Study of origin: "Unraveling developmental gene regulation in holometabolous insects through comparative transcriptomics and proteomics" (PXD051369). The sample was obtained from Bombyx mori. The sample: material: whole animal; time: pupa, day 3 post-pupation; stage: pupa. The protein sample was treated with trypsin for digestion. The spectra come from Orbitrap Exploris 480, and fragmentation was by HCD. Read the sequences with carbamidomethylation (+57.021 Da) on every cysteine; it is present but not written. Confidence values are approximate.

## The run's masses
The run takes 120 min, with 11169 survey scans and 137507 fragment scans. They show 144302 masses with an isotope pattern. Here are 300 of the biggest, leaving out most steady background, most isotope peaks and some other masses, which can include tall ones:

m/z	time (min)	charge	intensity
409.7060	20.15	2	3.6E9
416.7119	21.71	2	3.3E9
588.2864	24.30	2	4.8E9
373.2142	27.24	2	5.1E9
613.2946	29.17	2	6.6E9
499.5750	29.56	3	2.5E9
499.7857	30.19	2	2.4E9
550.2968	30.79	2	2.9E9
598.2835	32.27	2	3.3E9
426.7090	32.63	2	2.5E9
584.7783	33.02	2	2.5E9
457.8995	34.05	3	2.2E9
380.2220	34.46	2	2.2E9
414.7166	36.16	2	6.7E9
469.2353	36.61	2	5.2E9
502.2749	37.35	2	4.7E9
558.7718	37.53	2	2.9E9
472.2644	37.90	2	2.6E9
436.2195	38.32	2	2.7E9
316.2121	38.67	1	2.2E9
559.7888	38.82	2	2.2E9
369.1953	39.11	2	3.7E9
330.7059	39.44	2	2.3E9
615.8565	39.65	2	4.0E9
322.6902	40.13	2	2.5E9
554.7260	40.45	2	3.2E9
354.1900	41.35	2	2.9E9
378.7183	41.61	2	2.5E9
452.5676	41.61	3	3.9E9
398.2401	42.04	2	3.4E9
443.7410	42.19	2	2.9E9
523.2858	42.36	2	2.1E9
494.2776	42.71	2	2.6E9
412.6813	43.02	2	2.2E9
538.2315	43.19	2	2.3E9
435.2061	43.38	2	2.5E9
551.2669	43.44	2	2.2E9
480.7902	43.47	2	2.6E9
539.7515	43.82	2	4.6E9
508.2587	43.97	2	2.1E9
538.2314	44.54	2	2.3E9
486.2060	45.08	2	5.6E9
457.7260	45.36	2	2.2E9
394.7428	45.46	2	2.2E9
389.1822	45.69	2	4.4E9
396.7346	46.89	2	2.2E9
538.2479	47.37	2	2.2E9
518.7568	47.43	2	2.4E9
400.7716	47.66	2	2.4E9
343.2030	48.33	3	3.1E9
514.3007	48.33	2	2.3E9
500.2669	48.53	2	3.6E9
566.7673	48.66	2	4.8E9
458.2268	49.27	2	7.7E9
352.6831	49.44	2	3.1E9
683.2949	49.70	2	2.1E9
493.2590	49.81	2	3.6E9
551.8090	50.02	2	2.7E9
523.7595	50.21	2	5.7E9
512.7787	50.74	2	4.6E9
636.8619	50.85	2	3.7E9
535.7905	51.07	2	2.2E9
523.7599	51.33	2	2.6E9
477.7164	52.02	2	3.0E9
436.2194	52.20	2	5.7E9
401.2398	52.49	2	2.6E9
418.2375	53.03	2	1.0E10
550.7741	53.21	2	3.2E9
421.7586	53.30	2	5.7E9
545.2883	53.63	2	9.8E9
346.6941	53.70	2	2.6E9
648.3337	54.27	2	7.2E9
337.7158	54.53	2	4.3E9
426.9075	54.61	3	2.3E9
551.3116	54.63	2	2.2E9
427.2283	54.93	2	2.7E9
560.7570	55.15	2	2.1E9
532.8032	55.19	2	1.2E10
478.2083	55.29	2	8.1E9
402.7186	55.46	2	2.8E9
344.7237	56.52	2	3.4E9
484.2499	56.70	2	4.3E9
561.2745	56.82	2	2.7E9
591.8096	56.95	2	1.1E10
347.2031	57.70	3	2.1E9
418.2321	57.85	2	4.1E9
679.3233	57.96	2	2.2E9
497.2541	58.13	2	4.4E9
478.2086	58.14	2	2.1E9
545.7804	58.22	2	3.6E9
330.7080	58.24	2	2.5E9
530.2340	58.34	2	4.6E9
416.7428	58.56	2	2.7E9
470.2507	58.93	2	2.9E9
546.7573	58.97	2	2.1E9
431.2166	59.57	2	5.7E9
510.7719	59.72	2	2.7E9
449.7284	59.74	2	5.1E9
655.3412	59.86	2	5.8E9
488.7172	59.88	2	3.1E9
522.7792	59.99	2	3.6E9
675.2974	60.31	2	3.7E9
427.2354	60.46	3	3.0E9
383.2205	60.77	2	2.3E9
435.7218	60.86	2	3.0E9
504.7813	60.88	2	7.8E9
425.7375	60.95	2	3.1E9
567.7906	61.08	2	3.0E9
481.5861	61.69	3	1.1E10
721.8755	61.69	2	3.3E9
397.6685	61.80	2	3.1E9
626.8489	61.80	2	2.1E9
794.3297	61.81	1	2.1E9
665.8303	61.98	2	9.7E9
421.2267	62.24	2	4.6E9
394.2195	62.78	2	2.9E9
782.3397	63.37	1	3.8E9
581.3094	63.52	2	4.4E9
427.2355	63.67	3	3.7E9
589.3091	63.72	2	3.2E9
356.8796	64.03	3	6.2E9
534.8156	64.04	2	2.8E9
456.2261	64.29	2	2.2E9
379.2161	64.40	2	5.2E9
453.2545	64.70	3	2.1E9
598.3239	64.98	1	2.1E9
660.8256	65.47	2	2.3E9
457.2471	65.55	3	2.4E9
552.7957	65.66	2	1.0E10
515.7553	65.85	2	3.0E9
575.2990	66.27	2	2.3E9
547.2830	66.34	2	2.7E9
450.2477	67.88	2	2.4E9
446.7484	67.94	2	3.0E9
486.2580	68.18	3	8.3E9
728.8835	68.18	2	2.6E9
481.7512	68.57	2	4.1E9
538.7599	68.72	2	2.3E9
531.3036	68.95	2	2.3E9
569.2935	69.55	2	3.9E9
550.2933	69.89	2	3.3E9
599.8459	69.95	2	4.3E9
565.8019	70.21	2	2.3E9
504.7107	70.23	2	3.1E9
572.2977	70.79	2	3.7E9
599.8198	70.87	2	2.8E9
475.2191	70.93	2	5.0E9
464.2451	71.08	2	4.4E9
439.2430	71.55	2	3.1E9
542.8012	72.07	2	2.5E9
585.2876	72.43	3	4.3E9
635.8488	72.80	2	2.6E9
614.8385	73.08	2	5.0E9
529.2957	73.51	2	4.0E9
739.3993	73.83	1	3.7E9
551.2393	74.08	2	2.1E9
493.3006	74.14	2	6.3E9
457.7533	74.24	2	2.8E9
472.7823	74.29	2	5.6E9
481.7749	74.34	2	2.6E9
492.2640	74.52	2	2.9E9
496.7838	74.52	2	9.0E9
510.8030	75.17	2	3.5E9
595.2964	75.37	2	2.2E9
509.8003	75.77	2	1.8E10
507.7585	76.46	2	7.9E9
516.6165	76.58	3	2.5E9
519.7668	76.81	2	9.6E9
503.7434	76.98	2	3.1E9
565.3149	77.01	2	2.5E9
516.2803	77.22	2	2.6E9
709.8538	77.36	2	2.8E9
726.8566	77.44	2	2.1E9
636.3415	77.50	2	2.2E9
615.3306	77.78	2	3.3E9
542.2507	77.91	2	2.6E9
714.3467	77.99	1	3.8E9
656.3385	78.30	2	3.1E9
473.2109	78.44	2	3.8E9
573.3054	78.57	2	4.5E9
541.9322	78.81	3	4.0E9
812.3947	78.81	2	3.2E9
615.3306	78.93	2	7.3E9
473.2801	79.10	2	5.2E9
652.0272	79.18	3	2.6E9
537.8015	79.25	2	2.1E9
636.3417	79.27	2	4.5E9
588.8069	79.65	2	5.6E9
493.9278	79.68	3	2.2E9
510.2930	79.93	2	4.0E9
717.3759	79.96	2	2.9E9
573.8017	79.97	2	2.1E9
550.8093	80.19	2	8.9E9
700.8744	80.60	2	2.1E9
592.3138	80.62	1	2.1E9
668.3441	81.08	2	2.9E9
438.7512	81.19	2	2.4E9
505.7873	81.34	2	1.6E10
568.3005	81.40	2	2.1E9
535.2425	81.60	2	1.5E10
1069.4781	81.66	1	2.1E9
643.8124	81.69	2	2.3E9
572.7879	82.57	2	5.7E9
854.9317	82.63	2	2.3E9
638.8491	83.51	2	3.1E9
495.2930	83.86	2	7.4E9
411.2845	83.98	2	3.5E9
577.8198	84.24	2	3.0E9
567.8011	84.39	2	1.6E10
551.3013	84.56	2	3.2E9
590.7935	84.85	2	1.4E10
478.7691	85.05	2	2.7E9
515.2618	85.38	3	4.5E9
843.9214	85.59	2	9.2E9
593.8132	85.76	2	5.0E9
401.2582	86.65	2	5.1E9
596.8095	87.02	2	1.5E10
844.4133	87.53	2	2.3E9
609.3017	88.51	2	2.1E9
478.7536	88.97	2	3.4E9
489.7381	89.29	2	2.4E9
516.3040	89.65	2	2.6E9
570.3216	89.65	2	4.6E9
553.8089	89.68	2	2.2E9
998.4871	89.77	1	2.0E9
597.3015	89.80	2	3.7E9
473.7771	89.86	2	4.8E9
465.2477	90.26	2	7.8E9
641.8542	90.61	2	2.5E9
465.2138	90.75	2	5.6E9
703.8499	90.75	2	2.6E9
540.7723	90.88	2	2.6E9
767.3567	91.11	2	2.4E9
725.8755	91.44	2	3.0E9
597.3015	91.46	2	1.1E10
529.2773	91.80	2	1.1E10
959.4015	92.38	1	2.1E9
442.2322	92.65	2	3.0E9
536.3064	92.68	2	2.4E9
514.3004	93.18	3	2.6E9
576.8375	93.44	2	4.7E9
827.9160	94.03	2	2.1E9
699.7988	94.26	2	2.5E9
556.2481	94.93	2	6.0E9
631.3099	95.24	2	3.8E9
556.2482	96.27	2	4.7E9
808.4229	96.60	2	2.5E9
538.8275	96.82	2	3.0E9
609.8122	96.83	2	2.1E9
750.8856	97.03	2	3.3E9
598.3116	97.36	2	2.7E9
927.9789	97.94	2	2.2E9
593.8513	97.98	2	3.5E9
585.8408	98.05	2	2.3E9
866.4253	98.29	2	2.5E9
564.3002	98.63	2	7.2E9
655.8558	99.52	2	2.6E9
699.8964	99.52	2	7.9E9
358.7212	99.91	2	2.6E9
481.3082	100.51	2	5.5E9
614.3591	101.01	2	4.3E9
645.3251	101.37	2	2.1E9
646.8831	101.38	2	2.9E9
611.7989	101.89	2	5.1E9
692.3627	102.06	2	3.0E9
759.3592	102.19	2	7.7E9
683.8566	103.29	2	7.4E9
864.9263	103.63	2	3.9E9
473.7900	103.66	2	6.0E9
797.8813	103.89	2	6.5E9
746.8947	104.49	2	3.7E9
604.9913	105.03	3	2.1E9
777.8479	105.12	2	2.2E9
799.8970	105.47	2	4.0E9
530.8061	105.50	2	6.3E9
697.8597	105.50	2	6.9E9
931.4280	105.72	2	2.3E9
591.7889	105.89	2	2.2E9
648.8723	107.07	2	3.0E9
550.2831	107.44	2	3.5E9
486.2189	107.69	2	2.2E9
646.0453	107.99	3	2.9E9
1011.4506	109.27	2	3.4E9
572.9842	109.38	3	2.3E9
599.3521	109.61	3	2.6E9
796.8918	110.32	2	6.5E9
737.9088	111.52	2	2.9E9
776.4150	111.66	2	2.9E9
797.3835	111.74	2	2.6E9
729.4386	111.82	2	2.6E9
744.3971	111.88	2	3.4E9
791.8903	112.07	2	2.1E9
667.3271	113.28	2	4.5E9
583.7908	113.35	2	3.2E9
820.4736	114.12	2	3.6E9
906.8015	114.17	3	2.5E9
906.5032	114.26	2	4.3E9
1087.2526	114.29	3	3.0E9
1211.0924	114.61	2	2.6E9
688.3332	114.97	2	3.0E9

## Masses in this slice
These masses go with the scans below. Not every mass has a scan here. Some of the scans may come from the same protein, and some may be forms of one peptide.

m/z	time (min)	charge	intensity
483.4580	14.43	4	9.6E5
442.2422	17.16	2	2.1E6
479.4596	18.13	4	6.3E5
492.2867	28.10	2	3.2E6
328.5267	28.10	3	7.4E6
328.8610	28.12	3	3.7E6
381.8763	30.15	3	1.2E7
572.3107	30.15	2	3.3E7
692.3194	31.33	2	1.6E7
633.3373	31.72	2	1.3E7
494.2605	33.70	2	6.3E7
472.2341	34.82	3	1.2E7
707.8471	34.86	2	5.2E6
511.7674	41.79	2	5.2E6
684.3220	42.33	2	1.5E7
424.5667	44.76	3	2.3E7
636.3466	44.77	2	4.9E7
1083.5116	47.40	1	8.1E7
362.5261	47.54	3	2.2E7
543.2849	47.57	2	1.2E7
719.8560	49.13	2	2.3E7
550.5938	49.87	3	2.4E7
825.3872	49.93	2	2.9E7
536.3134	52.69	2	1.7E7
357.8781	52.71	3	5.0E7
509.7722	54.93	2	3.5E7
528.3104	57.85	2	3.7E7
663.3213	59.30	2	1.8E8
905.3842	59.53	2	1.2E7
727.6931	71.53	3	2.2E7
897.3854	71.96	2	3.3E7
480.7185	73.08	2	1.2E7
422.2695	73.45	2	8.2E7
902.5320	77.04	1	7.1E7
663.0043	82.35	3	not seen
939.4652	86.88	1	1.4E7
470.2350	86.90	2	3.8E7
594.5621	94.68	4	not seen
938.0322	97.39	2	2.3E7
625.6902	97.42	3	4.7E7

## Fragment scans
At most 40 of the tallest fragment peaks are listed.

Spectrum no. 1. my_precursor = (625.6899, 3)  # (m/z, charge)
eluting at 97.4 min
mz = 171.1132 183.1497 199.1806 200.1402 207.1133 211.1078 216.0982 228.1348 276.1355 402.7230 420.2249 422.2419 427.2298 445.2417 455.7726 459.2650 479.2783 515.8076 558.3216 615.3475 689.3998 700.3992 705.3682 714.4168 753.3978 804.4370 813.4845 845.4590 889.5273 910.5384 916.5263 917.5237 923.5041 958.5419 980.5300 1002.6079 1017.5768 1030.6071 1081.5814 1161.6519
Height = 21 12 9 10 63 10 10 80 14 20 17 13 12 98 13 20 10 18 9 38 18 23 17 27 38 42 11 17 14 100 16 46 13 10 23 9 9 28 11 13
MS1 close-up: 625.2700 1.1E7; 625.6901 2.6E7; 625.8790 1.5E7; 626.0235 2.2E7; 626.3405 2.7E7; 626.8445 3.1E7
Annotation: y5 445.24, y6 558.32, y7 615.35, y8 714.42, y9 845.46, y10 958.54, b4 479.28, b6 705.37, b7 804.44, b7^2 402.72, b8 917.52, b8^2 459.27, b9 1030.61, b9^2 515.81, b10 1161.65, y5-H2O 427.23, a8 889.53, a9 1002.61, internal PPQP 420.22
Peptide call: RPPQPEVILMVGLPGSGK 99%
Protein: Uncharacterized protein (A0A8R1WHV7)
Likely co-fragmented peptide: GLTGGIAM[Oxidation]LFQK (2+), giving b2 171.11, y3 422.24, y6 753.40, y8 923.50, y9 980.53, y10 1081.58

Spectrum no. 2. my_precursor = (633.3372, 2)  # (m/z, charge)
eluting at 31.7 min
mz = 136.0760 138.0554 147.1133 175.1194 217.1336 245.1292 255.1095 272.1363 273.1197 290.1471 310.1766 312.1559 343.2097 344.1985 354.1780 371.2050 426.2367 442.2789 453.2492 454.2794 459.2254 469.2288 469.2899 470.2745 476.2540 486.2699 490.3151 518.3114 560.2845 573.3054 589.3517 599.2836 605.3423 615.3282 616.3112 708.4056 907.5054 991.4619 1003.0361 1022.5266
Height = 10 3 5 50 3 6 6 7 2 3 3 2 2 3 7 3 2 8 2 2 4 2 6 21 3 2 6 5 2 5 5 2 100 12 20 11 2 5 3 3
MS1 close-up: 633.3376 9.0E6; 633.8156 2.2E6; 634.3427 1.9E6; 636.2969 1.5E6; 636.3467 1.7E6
Annotation: y1 175.12, y6 708.41, y8 907.51, y9 1022.53
Peptide call: NKDAQPPPEIR selected as M+1 45% or another sequence or form 55%
Protein: Uncharacterized protein (A0A8R1WHV7), if the peptide is right

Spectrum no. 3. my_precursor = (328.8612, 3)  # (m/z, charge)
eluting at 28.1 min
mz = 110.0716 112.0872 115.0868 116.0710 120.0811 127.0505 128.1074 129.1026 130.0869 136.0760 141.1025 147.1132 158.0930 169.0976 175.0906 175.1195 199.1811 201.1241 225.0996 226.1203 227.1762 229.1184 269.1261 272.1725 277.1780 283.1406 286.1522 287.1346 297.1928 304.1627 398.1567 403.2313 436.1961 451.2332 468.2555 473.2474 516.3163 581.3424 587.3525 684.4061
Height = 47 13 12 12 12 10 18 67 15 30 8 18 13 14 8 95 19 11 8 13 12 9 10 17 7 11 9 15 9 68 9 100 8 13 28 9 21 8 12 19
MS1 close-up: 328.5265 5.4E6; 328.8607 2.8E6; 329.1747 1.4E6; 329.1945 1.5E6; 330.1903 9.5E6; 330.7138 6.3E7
Annotation: y1 175.12, y2 304.16, y3 403.23, y4 516.32, y5 587.35, y6 684.41, b5 468.26, b6 581.34, y1-NH3 158.09, y2-H2O 286.15, y2-NH3 287.13, b3-NH3 283.14, b5-NH3 451.23, b5-NH3^2 226.12, a3 272.17, internal PA-CO 141.10, internal PA 169.10, internal VE-CO 201.12, internal VE 229.12, internal KPA 297.19, imm. R-NH3 112.09
Peptide call: GNKPALVER selected as M+1 99%
Protein: Uncharacterized protein (A0A8R1WHV7)

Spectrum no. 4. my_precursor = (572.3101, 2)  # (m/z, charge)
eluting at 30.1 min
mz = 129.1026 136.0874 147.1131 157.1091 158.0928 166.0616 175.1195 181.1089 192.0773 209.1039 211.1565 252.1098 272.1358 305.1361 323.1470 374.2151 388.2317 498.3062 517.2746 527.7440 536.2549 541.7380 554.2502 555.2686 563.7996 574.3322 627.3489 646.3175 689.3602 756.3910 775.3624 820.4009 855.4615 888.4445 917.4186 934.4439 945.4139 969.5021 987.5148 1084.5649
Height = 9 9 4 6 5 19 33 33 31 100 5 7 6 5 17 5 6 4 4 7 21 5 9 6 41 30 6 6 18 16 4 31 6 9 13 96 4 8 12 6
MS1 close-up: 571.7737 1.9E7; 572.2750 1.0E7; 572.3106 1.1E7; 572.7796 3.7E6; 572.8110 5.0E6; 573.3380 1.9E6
Annotation: y1 175.12, y3 388.23, y4 517.27, y5 646.32, y6 775.36, y7 888.44, y8 987.51, b4 498.31, b5 627.35, b6 756.39, b7 855.46, b8 969.50, y1-H2O 157.11, y1-NH3 158.09, y2-NH3 272.14, precursor-NH3^2 563.80
Peptide call: RVIEEEVNR 99%
Protein: Uncharacterized protein (A0A8R1WHV7)
Likely co-fragmented peptide: AHNMDSLAQR (2+), giving b2 209.10, b3 323.15, y3 374.22, y5 574.33, y6 689.36, y7 820.40, y8 934.44

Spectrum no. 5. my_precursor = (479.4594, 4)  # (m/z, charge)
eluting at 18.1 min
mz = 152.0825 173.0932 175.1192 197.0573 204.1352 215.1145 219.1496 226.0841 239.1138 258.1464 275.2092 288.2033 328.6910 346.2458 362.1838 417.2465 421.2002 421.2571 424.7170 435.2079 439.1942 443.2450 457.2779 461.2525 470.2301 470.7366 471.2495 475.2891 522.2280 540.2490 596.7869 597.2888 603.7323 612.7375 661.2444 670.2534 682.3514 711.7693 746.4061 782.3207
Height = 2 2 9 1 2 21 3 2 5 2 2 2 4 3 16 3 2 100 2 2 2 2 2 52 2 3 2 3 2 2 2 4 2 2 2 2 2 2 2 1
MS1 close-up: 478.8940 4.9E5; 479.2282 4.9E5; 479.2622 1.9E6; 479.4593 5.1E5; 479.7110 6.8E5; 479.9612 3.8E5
Annotation: y2 275.21, y3 346.25, y4 475.29, b2 239.11, b4 439.19, b5 540.25, b11^2 612.74, b12^2 670.25, y4-H2O 457.28, b5-H2O 522.23, b7-H2O 782.32, b11-H2O^2 603.73, b12-H2O^2 661.24, b13-H2O^2 711.77
Peptide call: HTAETMEHDGDDTEAKK 90%
Protein: Uncharacterized protein (A0A8R1WHV7)

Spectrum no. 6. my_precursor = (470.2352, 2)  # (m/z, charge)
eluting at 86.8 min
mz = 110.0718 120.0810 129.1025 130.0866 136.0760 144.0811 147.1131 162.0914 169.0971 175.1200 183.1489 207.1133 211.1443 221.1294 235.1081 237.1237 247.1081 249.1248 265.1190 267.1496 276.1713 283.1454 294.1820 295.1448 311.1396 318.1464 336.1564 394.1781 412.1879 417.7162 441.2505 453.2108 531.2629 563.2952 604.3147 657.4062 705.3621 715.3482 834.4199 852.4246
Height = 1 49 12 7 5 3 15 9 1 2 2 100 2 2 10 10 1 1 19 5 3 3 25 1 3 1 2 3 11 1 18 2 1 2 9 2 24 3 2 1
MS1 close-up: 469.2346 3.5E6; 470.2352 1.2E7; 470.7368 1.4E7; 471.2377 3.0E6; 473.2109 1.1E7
Annotation: y1 147.11, y2 294.18, y3 441.25, y4 604.31, y5 705.36, y6 852.42, b2 235.11, b3 336.16, y1-H2O 129.10, y1-NH3 130.09, y2-H2O 276.17, y6-H2O 834.42, y6-H2O^2 417.72, b3-H2O 318.15, a2 207.11, internal FT-CO 221.13, internal TY-CO 237.12, internal TY-H2O 247.11, internal FT 249.12, internal TY 265.12, internal FF-CO 267.15, internal YF-CO 283.15, internal FF 295.14, internal YF 311.14, internal FTY-H2O 394.18, internal FTY 412.19, imm. F 120.08, imm. Y 136.08
Peptide call: SFTYFFK 99%
Protein: ADP-dependent glucokinase (A0A8R2R125)

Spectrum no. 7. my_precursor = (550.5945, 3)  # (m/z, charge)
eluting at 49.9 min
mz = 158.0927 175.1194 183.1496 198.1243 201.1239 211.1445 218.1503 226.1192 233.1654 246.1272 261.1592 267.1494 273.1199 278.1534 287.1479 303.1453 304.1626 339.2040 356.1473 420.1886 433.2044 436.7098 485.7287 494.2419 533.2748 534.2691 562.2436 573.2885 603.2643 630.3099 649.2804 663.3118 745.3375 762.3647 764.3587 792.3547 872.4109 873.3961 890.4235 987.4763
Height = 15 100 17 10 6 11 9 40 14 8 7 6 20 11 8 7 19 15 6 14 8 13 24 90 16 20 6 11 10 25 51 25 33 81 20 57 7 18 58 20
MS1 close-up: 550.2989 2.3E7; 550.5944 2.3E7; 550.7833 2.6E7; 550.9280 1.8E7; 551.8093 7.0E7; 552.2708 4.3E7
Annotation: y2 218.15, y5 573.29, y5^2 287.15, y6 630.31, y7 745.34, b4 534.27, b5 663.31, b6 792.35, y2-NH3 201.12, b2-NH3 303.15, a6 764.36, internal PEE 356.15
Peptide call: YRVDEELDGPEEAK 99%
Protein: Uncharacterized protein (A0A8R1WHV7)

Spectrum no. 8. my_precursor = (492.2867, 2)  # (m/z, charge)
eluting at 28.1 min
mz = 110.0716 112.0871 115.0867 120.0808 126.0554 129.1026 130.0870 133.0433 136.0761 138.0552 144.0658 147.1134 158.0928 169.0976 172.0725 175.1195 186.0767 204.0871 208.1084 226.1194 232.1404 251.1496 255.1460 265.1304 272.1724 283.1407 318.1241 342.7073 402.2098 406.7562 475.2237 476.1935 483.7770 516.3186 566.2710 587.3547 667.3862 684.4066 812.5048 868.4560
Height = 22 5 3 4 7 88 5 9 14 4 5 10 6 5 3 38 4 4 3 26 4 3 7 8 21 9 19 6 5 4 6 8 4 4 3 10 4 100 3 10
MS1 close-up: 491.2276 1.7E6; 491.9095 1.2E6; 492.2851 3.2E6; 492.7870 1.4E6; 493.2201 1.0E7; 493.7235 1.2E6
Annotation: y1 175.12, y4 516.32, y5 587.35, y6 684.41, y6^2 342.71, y7 812.50, y7^2 406.76, b2 172.07, y1-NH3 158.09, y6-NH3 667.39, b3-NH3 283.14, b5-NH3^2 226.12, a3 272.17, precursor-NH3^2 483.78, internal PA 169.10, imm. R-NH3 112.09
Peptide call: GNKPALVER 99%
Protein: Uncharacterized protein (A0A8R1WHV7)

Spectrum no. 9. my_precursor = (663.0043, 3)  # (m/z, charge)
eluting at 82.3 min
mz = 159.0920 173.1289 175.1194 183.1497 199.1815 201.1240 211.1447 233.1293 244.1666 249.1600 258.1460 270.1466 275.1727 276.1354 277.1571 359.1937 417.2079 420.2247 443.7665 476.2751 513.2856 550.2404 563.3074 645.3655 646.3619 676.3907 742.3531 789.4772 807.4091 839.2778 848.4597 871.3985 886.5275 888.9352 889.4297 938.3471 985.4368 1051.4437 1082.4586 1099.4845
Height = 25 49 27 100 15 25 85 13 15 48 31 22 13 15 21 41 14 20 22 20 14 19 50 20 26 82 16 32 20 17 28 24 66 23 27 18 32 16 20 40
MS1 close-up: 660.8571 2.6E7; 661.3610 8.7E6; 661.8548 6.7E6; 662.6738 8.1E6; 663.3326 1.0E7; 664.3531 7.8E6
Annotation: y4 476.28, y5 563.31, y6 676.39, y7 789.48, y8 886.53, y8^2 443.77, b2 277.16, b4 513.29, b6 742.35, b7 871.40, b8 985.44, b9 1099.48, b9^2 550.24, y2-H2O 258.15, b9-NH3 1082.46, a2 249.16, internal LS-CO 173.13, internal PL-CO 183.15, internal LS 201.12, internal PL 211.14
Peptide call: YIVHNDENNPLLSSLEK selected as M+2 99%
Protein: ADP-dependent glucokinase (A0A8R2R125)

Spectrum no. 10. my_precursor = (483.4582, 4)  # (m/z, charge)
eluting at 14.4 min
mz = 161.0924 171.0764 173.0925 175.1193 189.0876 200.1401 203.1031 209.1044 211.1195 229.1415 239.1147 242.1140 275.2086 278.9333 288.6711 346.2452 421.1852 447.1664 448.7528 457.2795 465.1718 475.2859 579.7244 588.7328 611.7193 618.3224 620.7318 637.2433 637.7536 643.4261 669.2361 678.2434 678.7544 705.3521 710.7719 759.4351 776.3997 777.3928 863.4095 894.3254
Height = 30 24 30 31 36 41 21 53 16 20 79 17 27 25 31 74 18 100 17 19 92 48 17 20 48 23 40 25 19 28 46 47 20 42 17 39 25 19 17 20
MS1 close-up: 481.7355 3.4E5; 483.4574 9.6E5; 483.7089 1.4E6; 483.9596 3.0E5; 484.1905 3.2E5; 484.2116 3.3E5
Compared with scan 5, this peptide measures about 16.00 Da heavier. The peaks in common include that scan's b2, y2, y3 and y4. Shifted by that mass, divided by the ion's charge: that scan's b11^2 to 620.73, b12^2 to 678.24.
Annotation: y2 275.21, y3 346.25, y4 475.29, y5^2 288.67, y8 863.41, b2 239.11, b11^2 620.73, b12^2 678.24, y4-H2O 457.28, y4-H2O^2 229.14, b4-H2O 421.19, b11-H2O^2 611.72, b12-H2O^2 669.24, a2 211.12
Peptide call: HTAETM[Oxidation]EHDGDDTEAKK 90%
Protein: Uncharacterized protein (A0A8R1WHV7)

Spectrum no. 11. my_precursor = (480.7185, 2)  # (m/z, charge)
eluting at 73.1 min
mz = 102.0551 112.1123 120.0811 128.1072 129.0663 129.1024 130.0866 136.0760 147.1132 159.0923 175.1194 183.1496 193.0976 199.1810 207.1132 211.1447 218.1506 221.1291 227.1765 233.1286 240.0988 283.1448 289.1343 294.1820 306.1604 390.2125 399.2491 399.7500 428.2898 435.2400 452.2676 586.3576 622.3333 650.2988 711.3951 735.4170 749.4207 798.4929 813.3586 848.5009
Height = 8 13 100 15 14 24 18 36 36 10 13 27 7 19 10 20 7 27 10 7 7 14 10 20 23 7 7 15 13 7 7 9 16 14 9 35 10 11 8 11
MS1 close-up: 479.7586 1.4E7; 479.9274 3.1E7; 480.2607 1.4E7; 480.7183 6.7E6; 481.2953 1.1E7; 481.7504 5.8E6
Annotation: y1 147.11, y3 390.21, y5 650.30, y6 813.36, y1-H2O 129.10, y1-NH3 130.09, a2 283.14, imm. E 102.06, imm. F 120.08, imm. Y 136.08, imm. W 159.09
Peptide call: FYMEGWK 95%
Protein: ADP-dependent glucokinase (A0A8R2R125)

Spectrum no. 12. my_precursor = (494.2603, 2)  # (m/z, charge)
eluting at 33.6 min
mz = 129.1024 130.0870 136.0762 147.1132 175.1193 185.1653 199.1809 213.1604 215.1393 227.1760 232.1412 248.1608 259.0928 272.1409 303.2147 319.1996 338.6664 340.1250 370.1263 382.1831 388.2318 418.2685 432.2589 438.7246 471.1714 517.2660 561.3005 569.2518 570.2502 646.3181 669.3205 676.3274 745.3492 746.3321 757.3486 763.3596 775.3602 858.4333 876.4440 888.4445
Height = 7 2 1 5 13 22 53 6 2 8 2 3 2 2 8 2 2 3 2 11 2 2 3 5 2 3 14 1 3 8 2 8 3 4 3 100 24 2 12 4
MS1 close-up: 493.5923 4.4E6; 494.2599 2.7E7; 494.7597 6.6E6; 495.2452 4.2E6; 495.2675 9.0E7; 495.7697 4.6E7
Relative to scan 4, the neutral mass is about 156.10 Da lighter. Shared peaks include that scan's y1, y3, y5, y6 and y7.
Annotation: y1 175.12, y3 388.23, y5 646.32, y6 775.36, y7 888.44, b2 213.16, y6-H2O 757.35, a2 185.17
Peptide call: VIEEEVNR 99%
Protein: Uncharacterized protein (A0A8R1WHV7)

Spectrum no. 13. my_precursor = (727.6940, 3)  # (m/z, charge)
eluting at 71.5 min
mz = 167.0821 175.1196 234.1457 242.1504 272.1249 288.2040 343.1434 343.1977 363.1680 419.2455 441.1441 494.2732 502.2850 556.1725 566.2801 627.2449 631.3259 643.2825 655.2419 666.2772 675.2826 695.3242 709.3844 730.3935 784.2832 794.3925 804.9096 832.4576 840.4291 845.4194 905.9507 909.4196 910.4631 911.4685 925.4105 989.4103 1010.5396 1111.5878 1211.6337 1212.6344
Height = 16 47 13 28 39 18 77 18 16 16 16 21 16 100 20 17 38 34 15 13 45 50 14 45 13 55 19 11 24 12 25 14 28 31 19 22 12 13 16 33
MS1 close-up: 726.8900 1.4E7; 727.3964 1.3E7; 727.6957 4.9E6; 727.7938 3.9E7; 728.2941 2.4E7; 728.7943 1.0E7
Annotation: y1 175.12, y2 288.20, y8 832.46, y15^2 804.91, y16^2 840.43, y17^2 905.95, b3 272.12
Peptide call: VGDVMATTETSEKDALTSGIR 90%
Protein: Uncharacterized protein (A0A8R1WHV7)

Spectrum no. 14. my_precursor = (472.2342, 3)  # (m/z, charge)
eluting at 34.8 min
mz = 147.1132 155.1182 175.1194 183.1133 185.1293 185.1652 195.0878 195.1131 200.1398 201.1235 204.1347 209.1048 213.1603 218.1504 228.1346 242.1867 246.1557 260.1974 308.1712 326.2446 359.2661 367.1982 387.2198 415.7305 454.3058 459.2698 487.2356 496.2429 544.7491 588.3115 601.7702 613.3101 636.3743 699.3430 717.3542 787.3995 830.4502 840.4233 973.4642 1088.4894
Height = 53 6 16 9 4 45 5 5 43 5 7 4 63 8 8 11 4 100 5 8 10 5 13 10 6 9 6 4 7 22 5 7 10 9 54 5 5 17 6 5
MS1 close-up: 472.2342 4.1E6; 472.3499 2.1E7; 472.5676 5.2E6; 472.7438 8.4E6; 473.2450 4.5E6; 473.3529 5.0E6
Annotation: y1 147.11, y2 204.13, y3 367.20, y4 496.24, y6 787.40, y8 973.46, y8^2 487.24, y9 1088.49, y9^2 544.75, y10^2 601.77, b2 213.16, a2 185.17
Peptide call: IVNN[Deamidated]GEYKEYGK 99%
Protein: Uncharacterized protein (A0A8R1WHV7)

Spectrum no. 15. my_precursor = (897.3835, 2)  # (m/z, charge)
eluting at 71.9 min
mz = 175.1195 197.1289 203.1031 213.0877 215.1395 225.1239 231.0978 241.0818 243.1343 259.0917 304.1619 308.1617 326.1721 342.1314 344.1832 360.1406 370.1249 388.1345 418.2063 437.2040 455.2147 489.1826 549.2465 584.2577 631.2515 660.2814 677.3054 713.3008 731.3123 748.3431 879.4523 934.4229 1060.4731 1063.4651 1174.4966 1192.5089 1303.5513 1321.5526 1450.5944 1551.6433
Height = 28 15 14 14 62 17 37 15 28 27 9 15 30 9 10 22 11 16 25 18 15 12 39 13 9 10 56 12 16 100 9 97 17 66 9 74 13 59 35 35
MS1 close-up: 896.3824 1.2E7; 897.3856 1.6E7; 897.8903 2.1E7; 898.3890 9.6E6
Annotation: y1 175.12, y2 304.16, y3 418.21, y4 549.25, y5 677.31, y6 748.34, y7 934.42, y8 1063.47, y9 1192.51, y10 1321.55, y11 1450.59, y12 1551.64, b2 243.13, b3 344.18, b6 731.31, y5-NH3 660.28, y9-H2O 1174.50, y10-H2O 1303.55, b2-H2O 225.12, b3-H2O 326.17, b4-H2O 455.21, b5-H2O 584.26, b6-H2O 713.30, a2 215.14, internal TE-CO 203.10, internal TE-H2O 213.09, internal TE 231.10, internal EE-H2O 241.08, internal EE 259.09, internal TEE-H2O 342.13, internal TEE 360.14, internal EEE-H2O 370.12, internal EEE 388.13, internal TEEE 489.18
Peptide call: ELTEEEEWAQMNER 99%
Protein: Uncharacterized protein (A0A8R1WHV7)

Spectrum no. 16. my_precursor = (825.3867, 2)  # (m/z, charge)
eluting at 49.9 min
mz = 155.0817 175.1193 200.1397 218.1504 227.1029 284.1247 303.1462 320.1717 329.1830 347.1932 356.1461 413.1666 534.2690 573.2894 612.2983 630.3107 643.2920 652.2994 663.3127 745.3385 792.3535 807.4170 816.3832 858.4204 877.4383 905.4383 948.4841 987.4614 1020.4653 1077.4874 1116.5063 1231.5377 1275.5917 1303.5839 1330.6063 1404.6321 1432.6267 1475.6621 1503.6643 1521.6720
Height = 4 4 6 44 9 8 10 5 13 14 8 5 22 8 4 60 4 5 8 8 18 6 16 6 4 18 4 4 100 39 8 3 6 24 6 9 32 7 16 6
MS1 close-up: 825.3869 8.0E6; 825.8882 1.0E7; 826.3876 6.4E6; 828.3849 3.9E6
Same neutral mass as scan 7, in a different charge state and at about the same time. The peaks in common include that scan's b4, b5, b6, y2, y5, y6 and y7.
Annotation: y2 218.15, y3 347.19, y5 573.29, y6 630.31, y7 745.34, y8 858.42, y9 987.46, y10 1116.51, y11 1231.54, y12 1330.61, b2 320.17, b4 534.27, b5 663.31, b6 792.35, b7 905.44, b8 1020.47, b9 1077.49, b11 1303.58, b11^2 652.30, b12 1432.63, b13 1503.66, y2-H2O 200.14, y3-H2O 329.18, y6-H2O 612.30, b2-NH3 303.15, b11-H2O^2 643.29, a7 877.44, a11 1275.59, a12 1404.63, a13 1475.66, precursor-H2O^2 816.38, internal GP 155.08, internal PE 227.10, internal GPE 284.12, internal PEE 356.15, internal GPEE 413.17
Peptide call: YRVDEELDGPEEAK 99%
Protein: Uncharacterized protein (A0A8R1WHV7)

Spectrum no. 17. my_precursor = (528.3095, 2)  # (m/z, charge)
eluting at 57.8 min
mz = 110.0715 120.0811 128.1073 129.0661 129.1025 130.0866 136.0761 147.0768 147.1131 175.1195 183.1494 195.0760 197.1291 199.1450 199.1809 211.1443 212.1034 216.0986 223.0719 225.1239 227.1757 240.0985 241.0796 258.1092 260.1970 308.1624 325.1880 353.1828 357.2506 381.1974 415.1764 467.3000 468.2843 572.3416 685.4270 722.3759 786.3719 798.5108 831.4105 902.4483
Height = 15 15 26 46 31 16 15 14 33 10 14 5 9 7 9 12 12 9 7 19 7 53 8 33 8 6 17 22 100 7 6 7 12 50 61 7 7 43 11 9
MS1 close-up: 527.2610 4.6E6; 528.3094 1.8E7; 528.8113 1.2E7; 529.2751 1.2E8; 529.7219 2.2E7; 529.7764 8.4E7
Annotation: y1 147.11, y2 260.20, y3 357.25, y5 572.34, y6 685.43, y7 798.51, b2 258.11, y1-H2O 129.10, y1-NH3 130.09, y4-H2O 467.30, y4-NH3 468.28, b2-H2O 240.10, b2-NH3 241.08, b3-H2O 353.18, internal PL-CO 183.15, internal IL-CO 199.18, internal PL 211.14, internal SQ 216.10, internal IL 227.18
Peptide call: EQILSQPLK 99%
Protein: ADP-dependent glucokinase (A0A8R2R125)

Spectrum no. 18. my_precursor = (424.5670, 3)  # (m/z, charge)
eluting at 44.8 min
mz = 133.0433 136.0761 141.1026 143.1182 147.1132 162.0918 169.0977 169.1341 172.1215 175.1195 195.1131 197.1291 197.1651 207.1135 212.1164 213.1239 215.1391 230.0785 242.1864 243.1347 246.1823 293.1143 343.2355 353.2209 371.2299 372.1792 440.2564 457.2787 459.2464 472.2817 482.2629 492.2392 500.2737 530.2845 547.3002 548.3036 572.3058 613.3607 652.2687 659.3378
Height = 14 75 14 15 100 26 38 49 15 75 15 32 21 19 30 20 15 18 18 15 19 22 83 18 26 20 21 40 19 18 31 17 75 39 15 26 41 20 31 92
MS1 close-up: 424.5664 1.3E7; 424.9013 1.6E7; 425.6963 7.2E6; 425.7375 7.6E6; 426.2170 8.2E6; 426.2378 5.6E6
Annotation: y1 147.11, y2 246.18, y3 343.24, y3^2 172.12, y4 457.28, y5 572.31, y6 659.34, b2 242.19, b3 371.23, b4 500.27, b5 613.36, y4-NH3 440.26, b3-H2O 353.22, b4-H2O 482.26, a4 472.28, internal PV-CO 169.13, internal PV 197.13, internal LE-CO 215.14, internal DN 230.08, internal LE 243.13, internal LEE 372.18
Peptide call: KLEELSDNPVK 99%
Protein: Uncharacterized protein (A0A8R1WHV7)

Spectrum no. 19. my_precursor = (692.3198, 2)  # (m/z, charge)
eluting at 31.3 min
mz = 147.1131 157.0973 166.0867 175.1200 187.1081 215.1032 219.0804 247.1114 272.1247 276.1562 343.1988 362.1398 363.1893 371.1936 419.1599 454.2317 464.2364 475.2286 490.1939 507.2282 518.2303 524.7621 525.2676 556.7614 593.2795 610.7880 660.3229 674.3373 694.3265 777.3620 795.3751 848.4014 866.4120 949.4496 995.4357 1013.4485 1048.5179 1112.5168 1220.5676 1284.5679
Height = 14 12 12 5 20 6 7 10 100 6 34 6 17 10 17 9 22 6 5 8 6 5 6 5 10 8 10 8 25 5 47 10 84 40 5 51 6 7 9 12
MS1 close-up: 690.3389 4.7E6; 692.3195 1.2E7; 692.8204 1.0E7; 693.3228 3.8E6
Annotation: y1 147.11, y2 276.16, y3 363.19, y4 464.24, y5 593.28, y6 694.33, y7 795.38, y8 866.41, y9 1013.45, y9^2 507.23, y10 1112.52, y10^2 556.76, y12 1284.57, b2 157.10, b3 272.12, b4 371.19, b5 518.23, y7-H2O 777.36, y8-H2O 848.40, y9-CH4SO 949.45, y9-H2O 995.44, y9-CH4SO^2 475.23, y10-CH4SO 1048.52, y10-CH4SO^2 524.76, y12-CH4SO 1220.57, b5-CH4SO 454.23, b6-CH4SO 525.27, a4 343.20, precursor-CH4SO^2 660.32, internal DV-CO 187.11, internal DV 215.10, internal M[Oxidation]A 219.08, internal VM[Oxidation] 247.11, internal DVM[Oxidation] 362.14, internal GDVM[Oxidation] 419.16
Peptide call: VGDVM[Oxidation]ATTETSEK 99%
Protein: Uncharacterized protein (A0A8R1WHV7)

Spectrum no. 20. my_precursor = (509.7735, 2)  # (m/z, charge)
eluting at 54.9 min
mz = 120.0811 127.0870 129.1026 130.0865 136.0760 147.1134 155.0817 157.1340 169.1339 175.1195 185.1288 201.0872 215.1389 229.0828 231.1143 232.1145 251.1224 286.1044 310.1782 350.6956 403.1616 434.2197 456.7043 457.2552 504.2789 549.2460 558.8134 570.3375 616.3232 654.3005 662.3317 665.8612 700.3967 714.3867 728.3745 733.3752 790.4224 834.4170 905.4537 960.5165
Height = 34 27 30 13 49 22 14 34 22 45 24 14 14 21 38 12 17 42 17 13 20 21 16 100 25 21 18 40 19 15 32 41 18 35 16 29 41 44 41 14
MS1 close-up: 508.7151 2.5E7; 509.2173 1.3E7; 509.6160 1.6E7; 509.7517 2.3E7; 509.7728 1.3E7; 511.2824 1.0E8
Annotation: y1 175.12, y3 434.22, y4 549.25, y5 662.33, y6 733.38, y7 834.42, y8 905.45, b2 185.13, a2 157.13
Peptide call: IATALDQMR 99%
Protein: ADP-dependent glucokinase (A0A8R2R125)

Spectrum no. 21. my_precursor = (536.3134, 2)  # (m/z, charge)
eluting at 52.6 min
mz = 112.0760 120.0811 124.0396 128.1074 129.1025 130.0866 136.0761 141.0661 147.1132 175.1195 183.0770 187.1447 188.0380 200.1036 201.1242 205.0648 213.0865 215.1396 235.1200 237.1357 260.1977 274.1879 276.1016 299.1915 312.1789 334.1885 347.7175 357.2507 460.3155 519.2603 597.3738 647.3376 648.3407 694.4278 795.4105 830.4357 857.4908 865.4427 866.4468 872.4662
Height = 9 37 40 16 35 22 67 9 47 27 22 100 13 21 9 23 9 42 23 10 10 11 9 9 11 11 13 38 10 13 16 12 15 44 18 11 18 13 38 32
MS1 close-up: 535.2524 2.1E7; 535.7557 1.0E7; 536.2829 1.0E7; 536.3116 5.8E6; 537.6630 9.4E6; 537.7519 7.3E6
Annotation: y1 147.11, y4 460.32, y5 597.37, y5^2 299.19, y6 694.43, y6^2 347.72, y7 857.49, b2 215.14, y1-H2O 129.10, y1-NH3 130.09, a2 187.14, internal PH 235.12, internal HV 237.14, internal PHV 334.19, imm. Y 136.08
Peptide call: TLYPHVLTK 98%
Protein: Uncharacterized protein (A0A8R1WHV7)

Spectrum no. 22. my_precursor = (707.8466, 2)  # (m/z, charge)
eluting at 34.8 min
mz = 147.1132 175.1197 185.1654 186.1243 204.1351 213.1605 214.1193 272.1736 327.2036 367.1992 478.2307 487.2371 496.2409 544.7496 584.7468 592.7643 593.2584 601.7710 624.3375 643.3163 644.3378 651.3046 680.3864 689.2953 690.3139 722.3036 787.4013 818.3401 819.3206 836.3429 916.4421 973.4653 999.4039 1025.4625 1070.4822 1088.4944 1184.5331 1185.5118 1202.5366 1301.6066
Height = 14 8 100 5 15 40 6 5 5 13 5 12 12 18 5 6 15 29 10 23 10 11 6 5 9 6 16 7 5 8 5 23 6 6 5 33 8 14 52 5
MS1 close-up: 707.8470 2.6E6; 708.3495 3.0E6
Same neutral mass as scan 14, in a different charge state and at about the same time. Recurring here: scan 14's y3, y4, y6, y8, y8^2, y9, y9^2 and y10^2.
Annotation: y1 147.11, y2 204.14, y3 367.20, y4 496.24, y5 624.34, y6 787.40, y7 916.44, y8 973.47, y8^2 487.24, y9 1088.49, y9^2 544.75, y10 1202.54, y10^2 601.77, y11 1301.61, y11^2 651.30, b2 213.16, b3 327.20, y2-H2O 186.12, y4-H2O 478.23, y9-H2O 1070.48, y10-H2O 1184.53, y10-NH3 1185.51, y10-H2O^2 592.76, y10-NH3^2 593.26, a2 185.17, internal VN 214.12
Peptide call: IVNN[Deamidated]GEYKEYGK 99%
Protein: Uncharacterized protein (A0A8R1WHV7)

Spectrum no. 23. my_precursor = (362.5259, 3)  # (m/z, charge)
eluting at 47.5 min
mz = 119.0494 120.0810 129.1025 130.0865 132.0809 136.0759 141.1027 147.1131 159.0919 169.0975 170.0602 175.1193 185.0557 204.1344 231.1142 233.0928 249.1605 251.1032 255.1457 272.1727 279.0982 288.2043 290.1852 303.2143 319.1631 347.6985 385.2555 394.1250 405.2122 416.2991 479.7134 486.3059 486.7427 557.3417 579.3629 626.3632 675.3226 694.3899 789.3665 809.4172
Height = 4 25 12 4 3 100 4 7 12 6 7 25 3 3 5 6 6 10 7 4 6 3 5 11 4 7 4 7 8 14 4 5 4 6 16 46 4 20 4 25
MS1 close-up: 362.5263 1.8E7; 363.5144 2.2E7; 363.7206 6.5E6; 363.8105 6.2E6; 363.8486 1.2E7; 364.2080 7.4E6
Annotation: y1 175.12, y2 303.21, y3 416.30, y4 579.36, y4^2 290.19, y5 694.39, y5^2 347.70, y6 809.42, y6^2 405.21, y7^2 486.74, a2 249.16, internal YD-CO 251.10, internal YD 279.10, internal YDD 394.13, imm. Y 136.08
Peptide call: LYDDYIKR 99%
Protein: ADP-dependent glucokinase (A0A8R2R125)

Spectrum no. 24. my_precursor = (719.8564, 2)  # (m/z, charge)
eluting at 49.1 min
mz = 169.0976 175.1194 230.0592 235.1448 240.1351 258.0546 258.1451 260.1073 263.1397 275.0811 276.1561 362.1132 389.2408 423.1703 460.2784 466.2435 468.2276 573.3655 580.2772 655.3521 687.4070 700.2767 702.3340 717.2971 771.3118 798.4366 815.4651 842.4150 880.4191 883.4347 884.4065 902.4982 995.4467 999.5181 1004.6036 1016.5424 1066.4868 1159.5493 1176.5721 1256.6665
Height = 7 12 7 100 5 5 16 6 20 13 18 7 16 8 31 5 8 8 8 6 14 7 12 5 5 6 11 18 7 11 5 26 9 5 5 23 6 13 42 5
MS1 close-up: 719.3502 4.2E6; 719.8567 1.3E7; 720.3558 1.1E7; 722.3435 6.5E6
Annotation: y2 276.16, y3 389.24, y4 460.28, y5 573.37, y6 687.41, y7 815.47, y8 902.50, y9 1016.54, y10 1176.57, b2 263.14, b3 423.17, y2-H2O 258.15, y7-NH3 798.44, y9-NH3 999.52, y10-NH3 1159.55, y10-NH3^2 580.28, a2 235.14, internal VC 260.11, internal CN 275.08, internal CNS 362.11
Peptide call: YVCNSQNIALEK 99%
Protein: ADP-dependent glucokinase (A0A8R2R125)
Likely co-fragmented peptide: VGTDADGDEIYAGR (2+), giving y1 175.12, y4 466.24, y8 880.42, y9 995.45, y10 1066.49

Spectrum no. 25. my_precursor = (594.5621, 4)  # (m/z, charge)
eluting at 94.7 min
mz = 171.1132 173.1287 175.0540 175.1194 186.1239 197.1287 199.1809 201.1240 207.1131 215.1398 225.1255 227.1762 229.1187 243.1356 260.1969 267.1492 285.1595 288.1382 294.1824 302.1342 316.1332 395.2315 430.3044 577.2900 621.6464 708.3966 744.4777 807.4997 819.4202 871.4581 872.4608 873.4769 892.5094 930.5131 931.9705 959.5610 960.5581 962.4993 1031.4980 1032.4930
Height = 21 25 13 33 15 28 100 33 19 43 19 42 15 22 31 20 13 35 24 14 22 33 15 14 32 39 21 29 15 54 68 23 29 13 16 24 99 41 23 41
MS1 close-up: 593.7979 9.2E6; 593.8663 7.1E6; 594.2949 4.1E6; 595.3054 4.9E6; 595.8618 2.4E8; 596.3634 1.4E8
Annotation: y2 260.20, y15^2 931.97, y15^3 621.65, b2 243.14, b2-H2O 225.13, b4-H2O 395.23, a2 215.14
Peptide call: ELIGVPEHFDEITTKEEFLK selected as M+1 35% or another sequence or form 65%
Protein: ADP-dependent glucokinase (A0A8R2R125), if the peptide is right

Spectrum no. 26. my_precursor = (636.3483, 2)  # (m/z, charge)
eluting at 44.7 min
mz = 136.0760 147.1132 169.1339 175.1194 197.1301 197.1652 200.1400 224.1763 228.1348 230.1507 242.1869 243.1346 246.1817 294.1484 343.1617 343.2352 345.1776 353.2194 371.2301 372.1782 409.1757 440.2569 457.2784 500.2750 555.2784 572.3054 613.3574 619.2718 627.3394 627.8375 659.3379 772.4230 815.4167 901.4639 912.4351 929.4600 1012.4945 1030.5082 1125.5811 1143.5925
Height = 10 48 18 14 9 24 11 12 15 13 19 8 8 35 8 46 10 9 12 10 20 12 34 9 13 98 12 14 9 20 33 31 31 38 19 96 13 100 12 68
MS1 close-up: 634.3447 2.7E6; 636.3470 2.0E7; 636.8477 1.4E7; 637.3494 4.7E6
Same neutral mass as scan 18, at another charge and at about the same time. Shared peaks include that scan's b4, b5, y1, y2, y3, y4, y5 and y6.
Annotation: y1 147.11, y2 246.18, y3 343.24, y4 457.28, y5 572.31, y6 659.34, y7 772.42, y8 901.46, y9 1030.51, y10 1143.59, b2 242.19, b3 371.23, b4 500.28, b5 613.36, b7 815.42, b8 929.46, b10 1125.58, y5-NH3 555.28, y9-H2O 1012.49, b2-H2O 224.18, b3-H2O 353.22, b8-NH3 912.44, precursor-H2O^2 627.34, precursor-NH3^2 627.84, internal PV-CO 169.13, internal PV 197.13, internal LE 243.13, internal LEE 372.18
Peptide call: KLEELSDNPVK 99%
Protein: Uncharacterized protein (A0A8R1WHV7)

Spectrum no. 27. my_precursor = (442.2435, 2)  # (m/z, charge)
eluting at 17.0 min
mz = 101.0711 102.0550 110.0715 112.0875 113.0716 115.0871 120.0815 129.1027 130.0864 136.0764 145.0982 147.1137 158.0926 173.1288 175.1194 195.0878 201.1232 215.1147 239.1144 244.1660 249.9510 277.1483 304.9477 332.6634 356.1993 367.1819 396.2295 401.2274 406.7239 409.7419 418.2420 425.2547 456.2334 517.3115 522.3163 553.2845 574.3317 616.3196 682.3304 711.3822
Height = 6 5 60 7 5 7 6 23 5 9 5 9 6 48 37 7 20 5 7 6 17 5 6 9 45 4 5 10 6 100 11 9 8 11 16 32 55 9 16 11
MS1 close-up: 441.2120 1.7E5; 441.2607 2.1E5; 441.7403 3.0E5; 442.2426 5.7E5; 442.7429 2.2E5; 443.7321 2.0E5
Annotation: y1 175.12, y4 418.24, y5 517.31, y6 574.33, y7^2 356.20, y8^2 406.72, y1-NH3 158.09, y2-NH3 215.11, a2 145.10, imm. H 110.07, imm. R-NH3 112.09
Peptide call: ATHGVVSGR 99%
Protein: Uncharacterized protein (A0A8R1WHV7)

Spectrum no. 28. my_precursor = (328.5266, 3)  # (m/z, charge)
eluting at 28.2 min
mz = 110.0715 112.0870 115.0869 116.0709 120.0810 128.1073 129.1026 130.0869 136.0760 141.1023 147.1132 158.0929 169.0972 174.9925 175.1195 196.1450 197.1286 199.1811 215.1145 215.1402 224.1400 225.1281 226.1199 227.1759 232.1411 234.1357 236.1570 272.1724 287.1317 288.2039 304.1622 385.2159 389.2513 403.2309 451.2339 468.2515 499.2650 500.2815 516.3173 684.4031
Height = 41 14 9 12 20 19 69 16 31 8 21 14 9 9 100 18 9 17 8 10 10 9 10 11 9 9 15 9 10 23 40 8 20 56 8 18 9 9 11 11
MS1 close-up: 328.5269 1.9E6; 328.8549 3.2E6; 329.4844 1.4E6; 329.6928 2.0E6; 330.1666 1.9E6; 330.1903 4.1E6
Same neutral mass as scan 8, at another charge and at about the same time. Shared peaks include that scan's y1, y4 and y6.
Annotation: y1 175.12, y2 304.16, y3 403.23, y4 516.32, y6 684.40, b5 468.25, y1-NH3 158.09, y2-NH3 287.13, y3-H2O 385.22, b5-NH3 451.23, b5-NH3^2 226.12, a3 272.17, imm. R-NH3 112.09
Peptide call: GNKPALVER 99%
Protein: Uncharacterized protein (A0A8R1WHV7)

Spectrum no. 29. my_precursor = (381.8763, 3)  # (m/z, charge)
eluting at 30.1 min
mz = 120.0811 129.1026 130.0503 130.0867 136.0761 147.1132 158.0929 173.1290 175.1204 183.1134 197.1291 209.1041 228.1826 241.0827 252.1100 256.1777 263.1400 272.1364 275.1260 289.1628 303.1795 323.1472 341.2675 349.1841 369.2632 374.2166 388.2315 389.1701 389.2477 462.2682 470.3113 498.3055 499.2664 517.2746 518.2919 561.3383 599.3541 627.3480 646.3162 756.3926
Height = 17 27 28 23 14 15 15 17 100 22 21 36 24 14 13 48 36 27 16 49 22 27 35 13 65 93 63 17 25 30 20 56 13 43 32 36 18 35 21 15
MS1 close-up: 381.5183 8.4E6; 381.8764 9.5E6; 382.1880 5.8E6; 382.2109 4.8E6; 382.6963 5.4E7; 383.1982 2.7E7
Same neutral mass as scan 4, at another charge and at about the same time. The peaks in common include scan 4's b4, b5, b6, y1, y3, y4 and y5.
Annotation: y1 175.12, y2 289.16, y3 388.23, y4 517.27, y5 646.32, b2 256.18, b3 369.26, b4 498.31, b5 627.35, b6 756.39, y1-NH3 158.09, y2-NH3 272.14, y4-H2O 499.27, b2-NH3^2 120.08, a2 228.18, a3 341.27, a4 470.31, a5 599.35
Peptide call: RVIEEEVNR 99%
Protein: Uncharacterized protein (A0A8R1WHV7)

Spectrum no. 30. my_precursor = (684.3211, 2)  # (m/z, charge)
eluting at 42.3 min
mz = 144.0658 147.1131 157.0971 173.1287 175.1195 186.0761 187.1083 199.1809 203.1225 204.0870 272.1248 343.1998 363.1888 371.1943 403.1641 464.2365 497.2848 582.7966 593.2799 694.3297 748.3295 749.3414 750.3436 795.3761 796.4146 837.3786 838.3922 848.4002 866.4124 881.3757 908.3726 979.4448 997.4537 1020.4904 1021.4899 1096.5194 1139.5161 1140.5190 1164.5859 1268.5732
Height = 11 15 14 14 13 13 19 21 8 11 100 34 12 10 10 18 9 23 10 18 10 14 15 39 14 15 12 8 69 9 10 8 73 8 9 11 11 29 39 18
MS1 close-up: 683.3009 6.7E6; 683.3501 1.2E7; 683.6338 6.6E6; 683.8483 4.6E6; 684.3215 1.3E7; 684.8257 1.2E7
Relative to scan 19, the neutral mass is about 16.00 Da lighter. Recurring here: scan 19's b4, y1, y3, y4, y5, y6, y7 and y8. Shifted by that mass: scan 19's y9 to 997.45, y10 to 1096.52, y12 to 1268.57.
Annotation: y1 147.11, y3 363.19, y4 464.24, y5 593.28, y6 694.33, y7 795.38, y8 866.41, y9 997.45, y10 1096.52, y12 1268.57, b2 157.10, b3 272.12, b4 371.19, y8-H2O 848.40, y9-H2O 979.44, a4 343.20, internal GDVM 403.16
Peptide call: VGDVMATTETSEK 99%
Protein: Uncharacterized protein (A0A8R1WHV7)

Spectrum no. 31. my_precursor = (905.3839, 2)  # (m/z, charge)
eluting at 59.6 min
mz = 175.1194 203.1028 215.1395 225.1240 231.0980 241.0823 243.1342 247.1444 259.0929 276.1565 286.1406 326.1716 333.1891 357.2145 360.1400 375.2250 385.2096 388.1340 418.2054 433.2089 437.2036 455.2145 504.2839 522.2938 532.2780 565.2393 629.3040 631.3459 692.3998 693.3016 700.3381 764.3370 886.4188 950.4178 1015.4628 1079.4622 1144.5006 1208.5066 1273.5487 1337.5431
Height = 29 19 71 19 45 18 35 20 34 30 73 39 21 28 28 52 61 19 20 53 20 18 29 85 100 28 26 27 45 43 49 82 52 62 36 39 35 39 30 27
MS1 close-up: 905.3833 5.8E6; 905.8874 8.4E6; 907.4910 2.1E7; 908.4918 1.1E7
Against scan 15, this peptide measures about 16.00 Da heavier. The peaks in common include scan 15's b2, y1 and y3. Shifted by that mass: that scan's y4 to 565.24, y5 to 693.30, y6 to 764.34, y7 to 950.42, y8 to 1079.46.
Annotation: y1 175.12, y3 418.21, y4 565.24, y5 693.30, y6 764.34, y7 950.42, y8 1079.46, y9 1208.51, y10 1337.54, b2 243.13, y5-CH4SO 629.30, y6-CH4SO 700.34, y7-CH4SO 886.42, y8-CH4SO 1015.46, y9-CH4SO 1144.50, y10-CH4SO 1273.55, b2-H2O 225.12, b3-H2O 326.17, b4-H2O 455.21, a2 215.14, internal TEE 360.14, internal EEE 388.13
Peptide call: ELTEEEEWAQM[Oxidation]NER 99%
Protein: Uncharacterized protein (A0A8R1WHV7)

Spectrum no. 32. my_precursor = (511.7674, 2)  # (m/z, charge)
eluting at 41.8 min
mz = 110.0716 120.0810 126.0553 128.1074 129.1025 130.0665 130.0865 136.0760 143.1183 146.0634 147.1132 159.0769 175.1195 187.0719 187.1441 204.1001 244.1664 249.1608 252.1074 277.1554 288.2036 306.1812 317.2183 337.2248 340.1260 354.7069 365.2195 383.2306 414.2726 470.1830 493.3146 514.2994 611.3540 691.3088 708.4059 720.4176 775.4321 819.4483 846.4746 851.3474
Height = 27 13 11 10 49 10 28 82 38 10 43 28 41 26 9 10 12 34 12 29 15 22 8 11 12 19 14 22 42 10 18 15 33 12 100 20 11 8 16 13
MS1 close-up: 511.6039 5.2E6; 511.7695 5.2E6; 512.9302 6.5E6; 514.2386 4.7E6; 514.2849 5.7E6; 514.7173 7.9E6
Annotation: y1 175.12, y2 288.20, y4 514.30, y5 611.35, y5^2 306.18, y6 708.41, y6^2 354.71, b2 187.07, a2 159.08
Peptide call: DAQPPPEIR 95%
Protein: Uncharacterized protein (A0A8R1WHV7)

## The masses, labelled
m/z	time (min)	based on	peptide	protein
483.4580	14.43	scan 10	HTAETM[Oxidation]EHDGDDTEAKK	Uncharacterized protein (A0A8R1WHV7)
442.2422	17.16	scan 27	ATHGVVSGR	Uncharacterized protein (A0A8R1WHV7)
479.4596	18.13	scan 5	HTAETMEHDGDDTEAKK	Uncharacterized protein (A0A8R1WHV7)
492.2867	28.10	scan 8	GNKPALVER	Uncharacterized protein (A0A8R1WHV7)
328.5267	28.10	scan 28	GNKPALVER	Uncharacterized protein (A0A8R1WHV7)
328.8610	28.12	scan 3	GNKPALVER selected as M+1	Uncharacterized protein (A0A8R1WHV7)
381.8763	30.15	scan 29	RVIEEEVNR	Uncharacterized protein (A0A8R1WHV7)
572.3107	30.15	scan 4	RVIEEEVNR	Uncharacterized protein (A0A8R1WHV7)
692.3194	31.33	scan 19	VGDVM[Oxidation]ATTETSEK	Uncharacterized protein (A0A8R1WHV7)
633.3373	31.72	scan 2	NKDAQPPPEIR selected as M+1 (only a guess)	Uncharacterized protein (A0A8R1WHV7), if the peptide is right
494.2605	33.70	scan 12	VIEEEVNR	Uncharacterized protein (A0A8R1WHV7)
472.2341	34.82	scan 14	IVNN[Deamidated]GEYKEYGK	Uncharacterized protein (A0A8R1WHV7)
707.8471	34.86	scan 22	IVNN[Deamidated]GEYKEYGK	Uncharacterized protein (A0A8R1WHV7)
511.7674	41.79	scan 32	DAQPPPEIR	Uncharacterized protein (A0A8R1WHV7)
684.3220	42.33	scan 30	VGDVMATTETSEK	Uncharacterized protein (A0A8R1WHV7)
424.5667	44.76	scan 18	KLEELSDNPVK	Uncharacterized protein (A0A8R1WHV7)
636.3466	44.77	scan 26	KLEELSDNPVK	Uncharacterized protein (A0A8R1WHV7)
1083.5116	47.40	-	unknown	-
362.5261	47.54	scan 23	LYDDYIKR	ADP-dependent glucokinase (A0A8R2R125)
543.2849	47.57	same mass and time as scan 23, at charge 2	LYDDYIKR	ADP-dependent glucokinase (A0A8R2R125)
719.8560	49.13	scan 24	YVCNSQNIALEK	ADP-dependent glucokinase (A0A8R2R125)
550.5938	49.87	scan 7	YRVDEELDGPEEAK	Uncharacterized protein (A0A8R1WHV7)
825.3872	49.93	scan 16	YRVDEELDGPEEAK	Uncharacterized protein (A0A8R1WHV7)
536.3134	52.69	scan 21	TLYPHVLTK	Uncharacterized protein (A0A8R1WHV7)
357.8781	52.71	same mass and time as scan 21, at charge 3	TLYPHVLTK	Uncharacterized protein (A0A8R1WHV7)
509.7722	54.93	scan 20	IATALDQMR	ADP-dependent glucokinase (A0A8R2R125)
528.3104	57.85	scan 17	EQILSQPLK	ADP-dependent glucokinase (A0A8R2R125)
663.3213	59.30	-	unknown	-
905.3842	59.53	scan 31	ELTEEEEWAQM[Oxidation]NER	Uncharacterized protein (A0A8R1WHV7)
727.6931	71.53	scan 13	VGDVMATTETSEKDALTSGIR	Uncharacterized protein (A0A8R1WHV7)
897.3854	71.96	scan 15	ELTEEEEWAQMNER	Uncharacterized protein (A0A8R1WHV7)
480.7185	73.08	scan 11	FYMEGWK	ADP-dependent glucokinase (A0A8R2R125)
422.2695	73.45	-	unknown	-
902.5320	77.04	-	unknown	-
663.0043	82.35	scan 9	YIVHNDENNPLLSSLEK selected as M+2	ADP-dependent glucokinase (A0A8R2R125)
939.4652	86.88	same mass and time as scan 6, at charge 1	SFTYFFK	ADP-dependent glucokinase (A0A8R2R125)
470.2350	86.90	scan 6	SFTYFFK	ADP-dependent glucokinase (A0A8R2R125)
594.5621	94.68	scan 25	ELIGVPEHFDEITTKEEFLK selected as M+1 (only a guess)	ADP-dependent glucokinase (A0A8R2R125), if the peptide is right
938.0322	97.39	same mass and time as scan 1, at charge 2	RPPQPEVILMVGLPGSGK	Uncharacterized protein (A0A8R1WHV7)
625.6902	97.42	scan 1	RPPQPEVILMVGLPGSGK	Uncharacterized protein (A0A8R1WHV7)

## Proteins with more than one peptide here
- Scans 1, 3, 4, 5, 7, 8, 10, 12, 13, 14, 15, 16, 18, 19, 21, 22, 26, 27, 28, 29, 30, 31 and 32: 14 peptides of Uncharacterized protein (A0A8R1WHV7). These scans cover residues 24-32, 159-175, 195-208, 230-240, 294-302, 351-359, 366-386, 413-424, 469-477, 515-523, 675-688 and 707-724 of its 1282 residues. Scan 2 may belong here too.
- Scans 6, 9, 11, 17, 20, 23 and 24: 7 peptides of ADP-dependent glucokinase (A0A8R2R125). These scans cover residues 144-150, 164-171, 193-199, 256-272, 316-324, 383-391 and 448-459 of its 534 residues. Scan 25 may belong here too.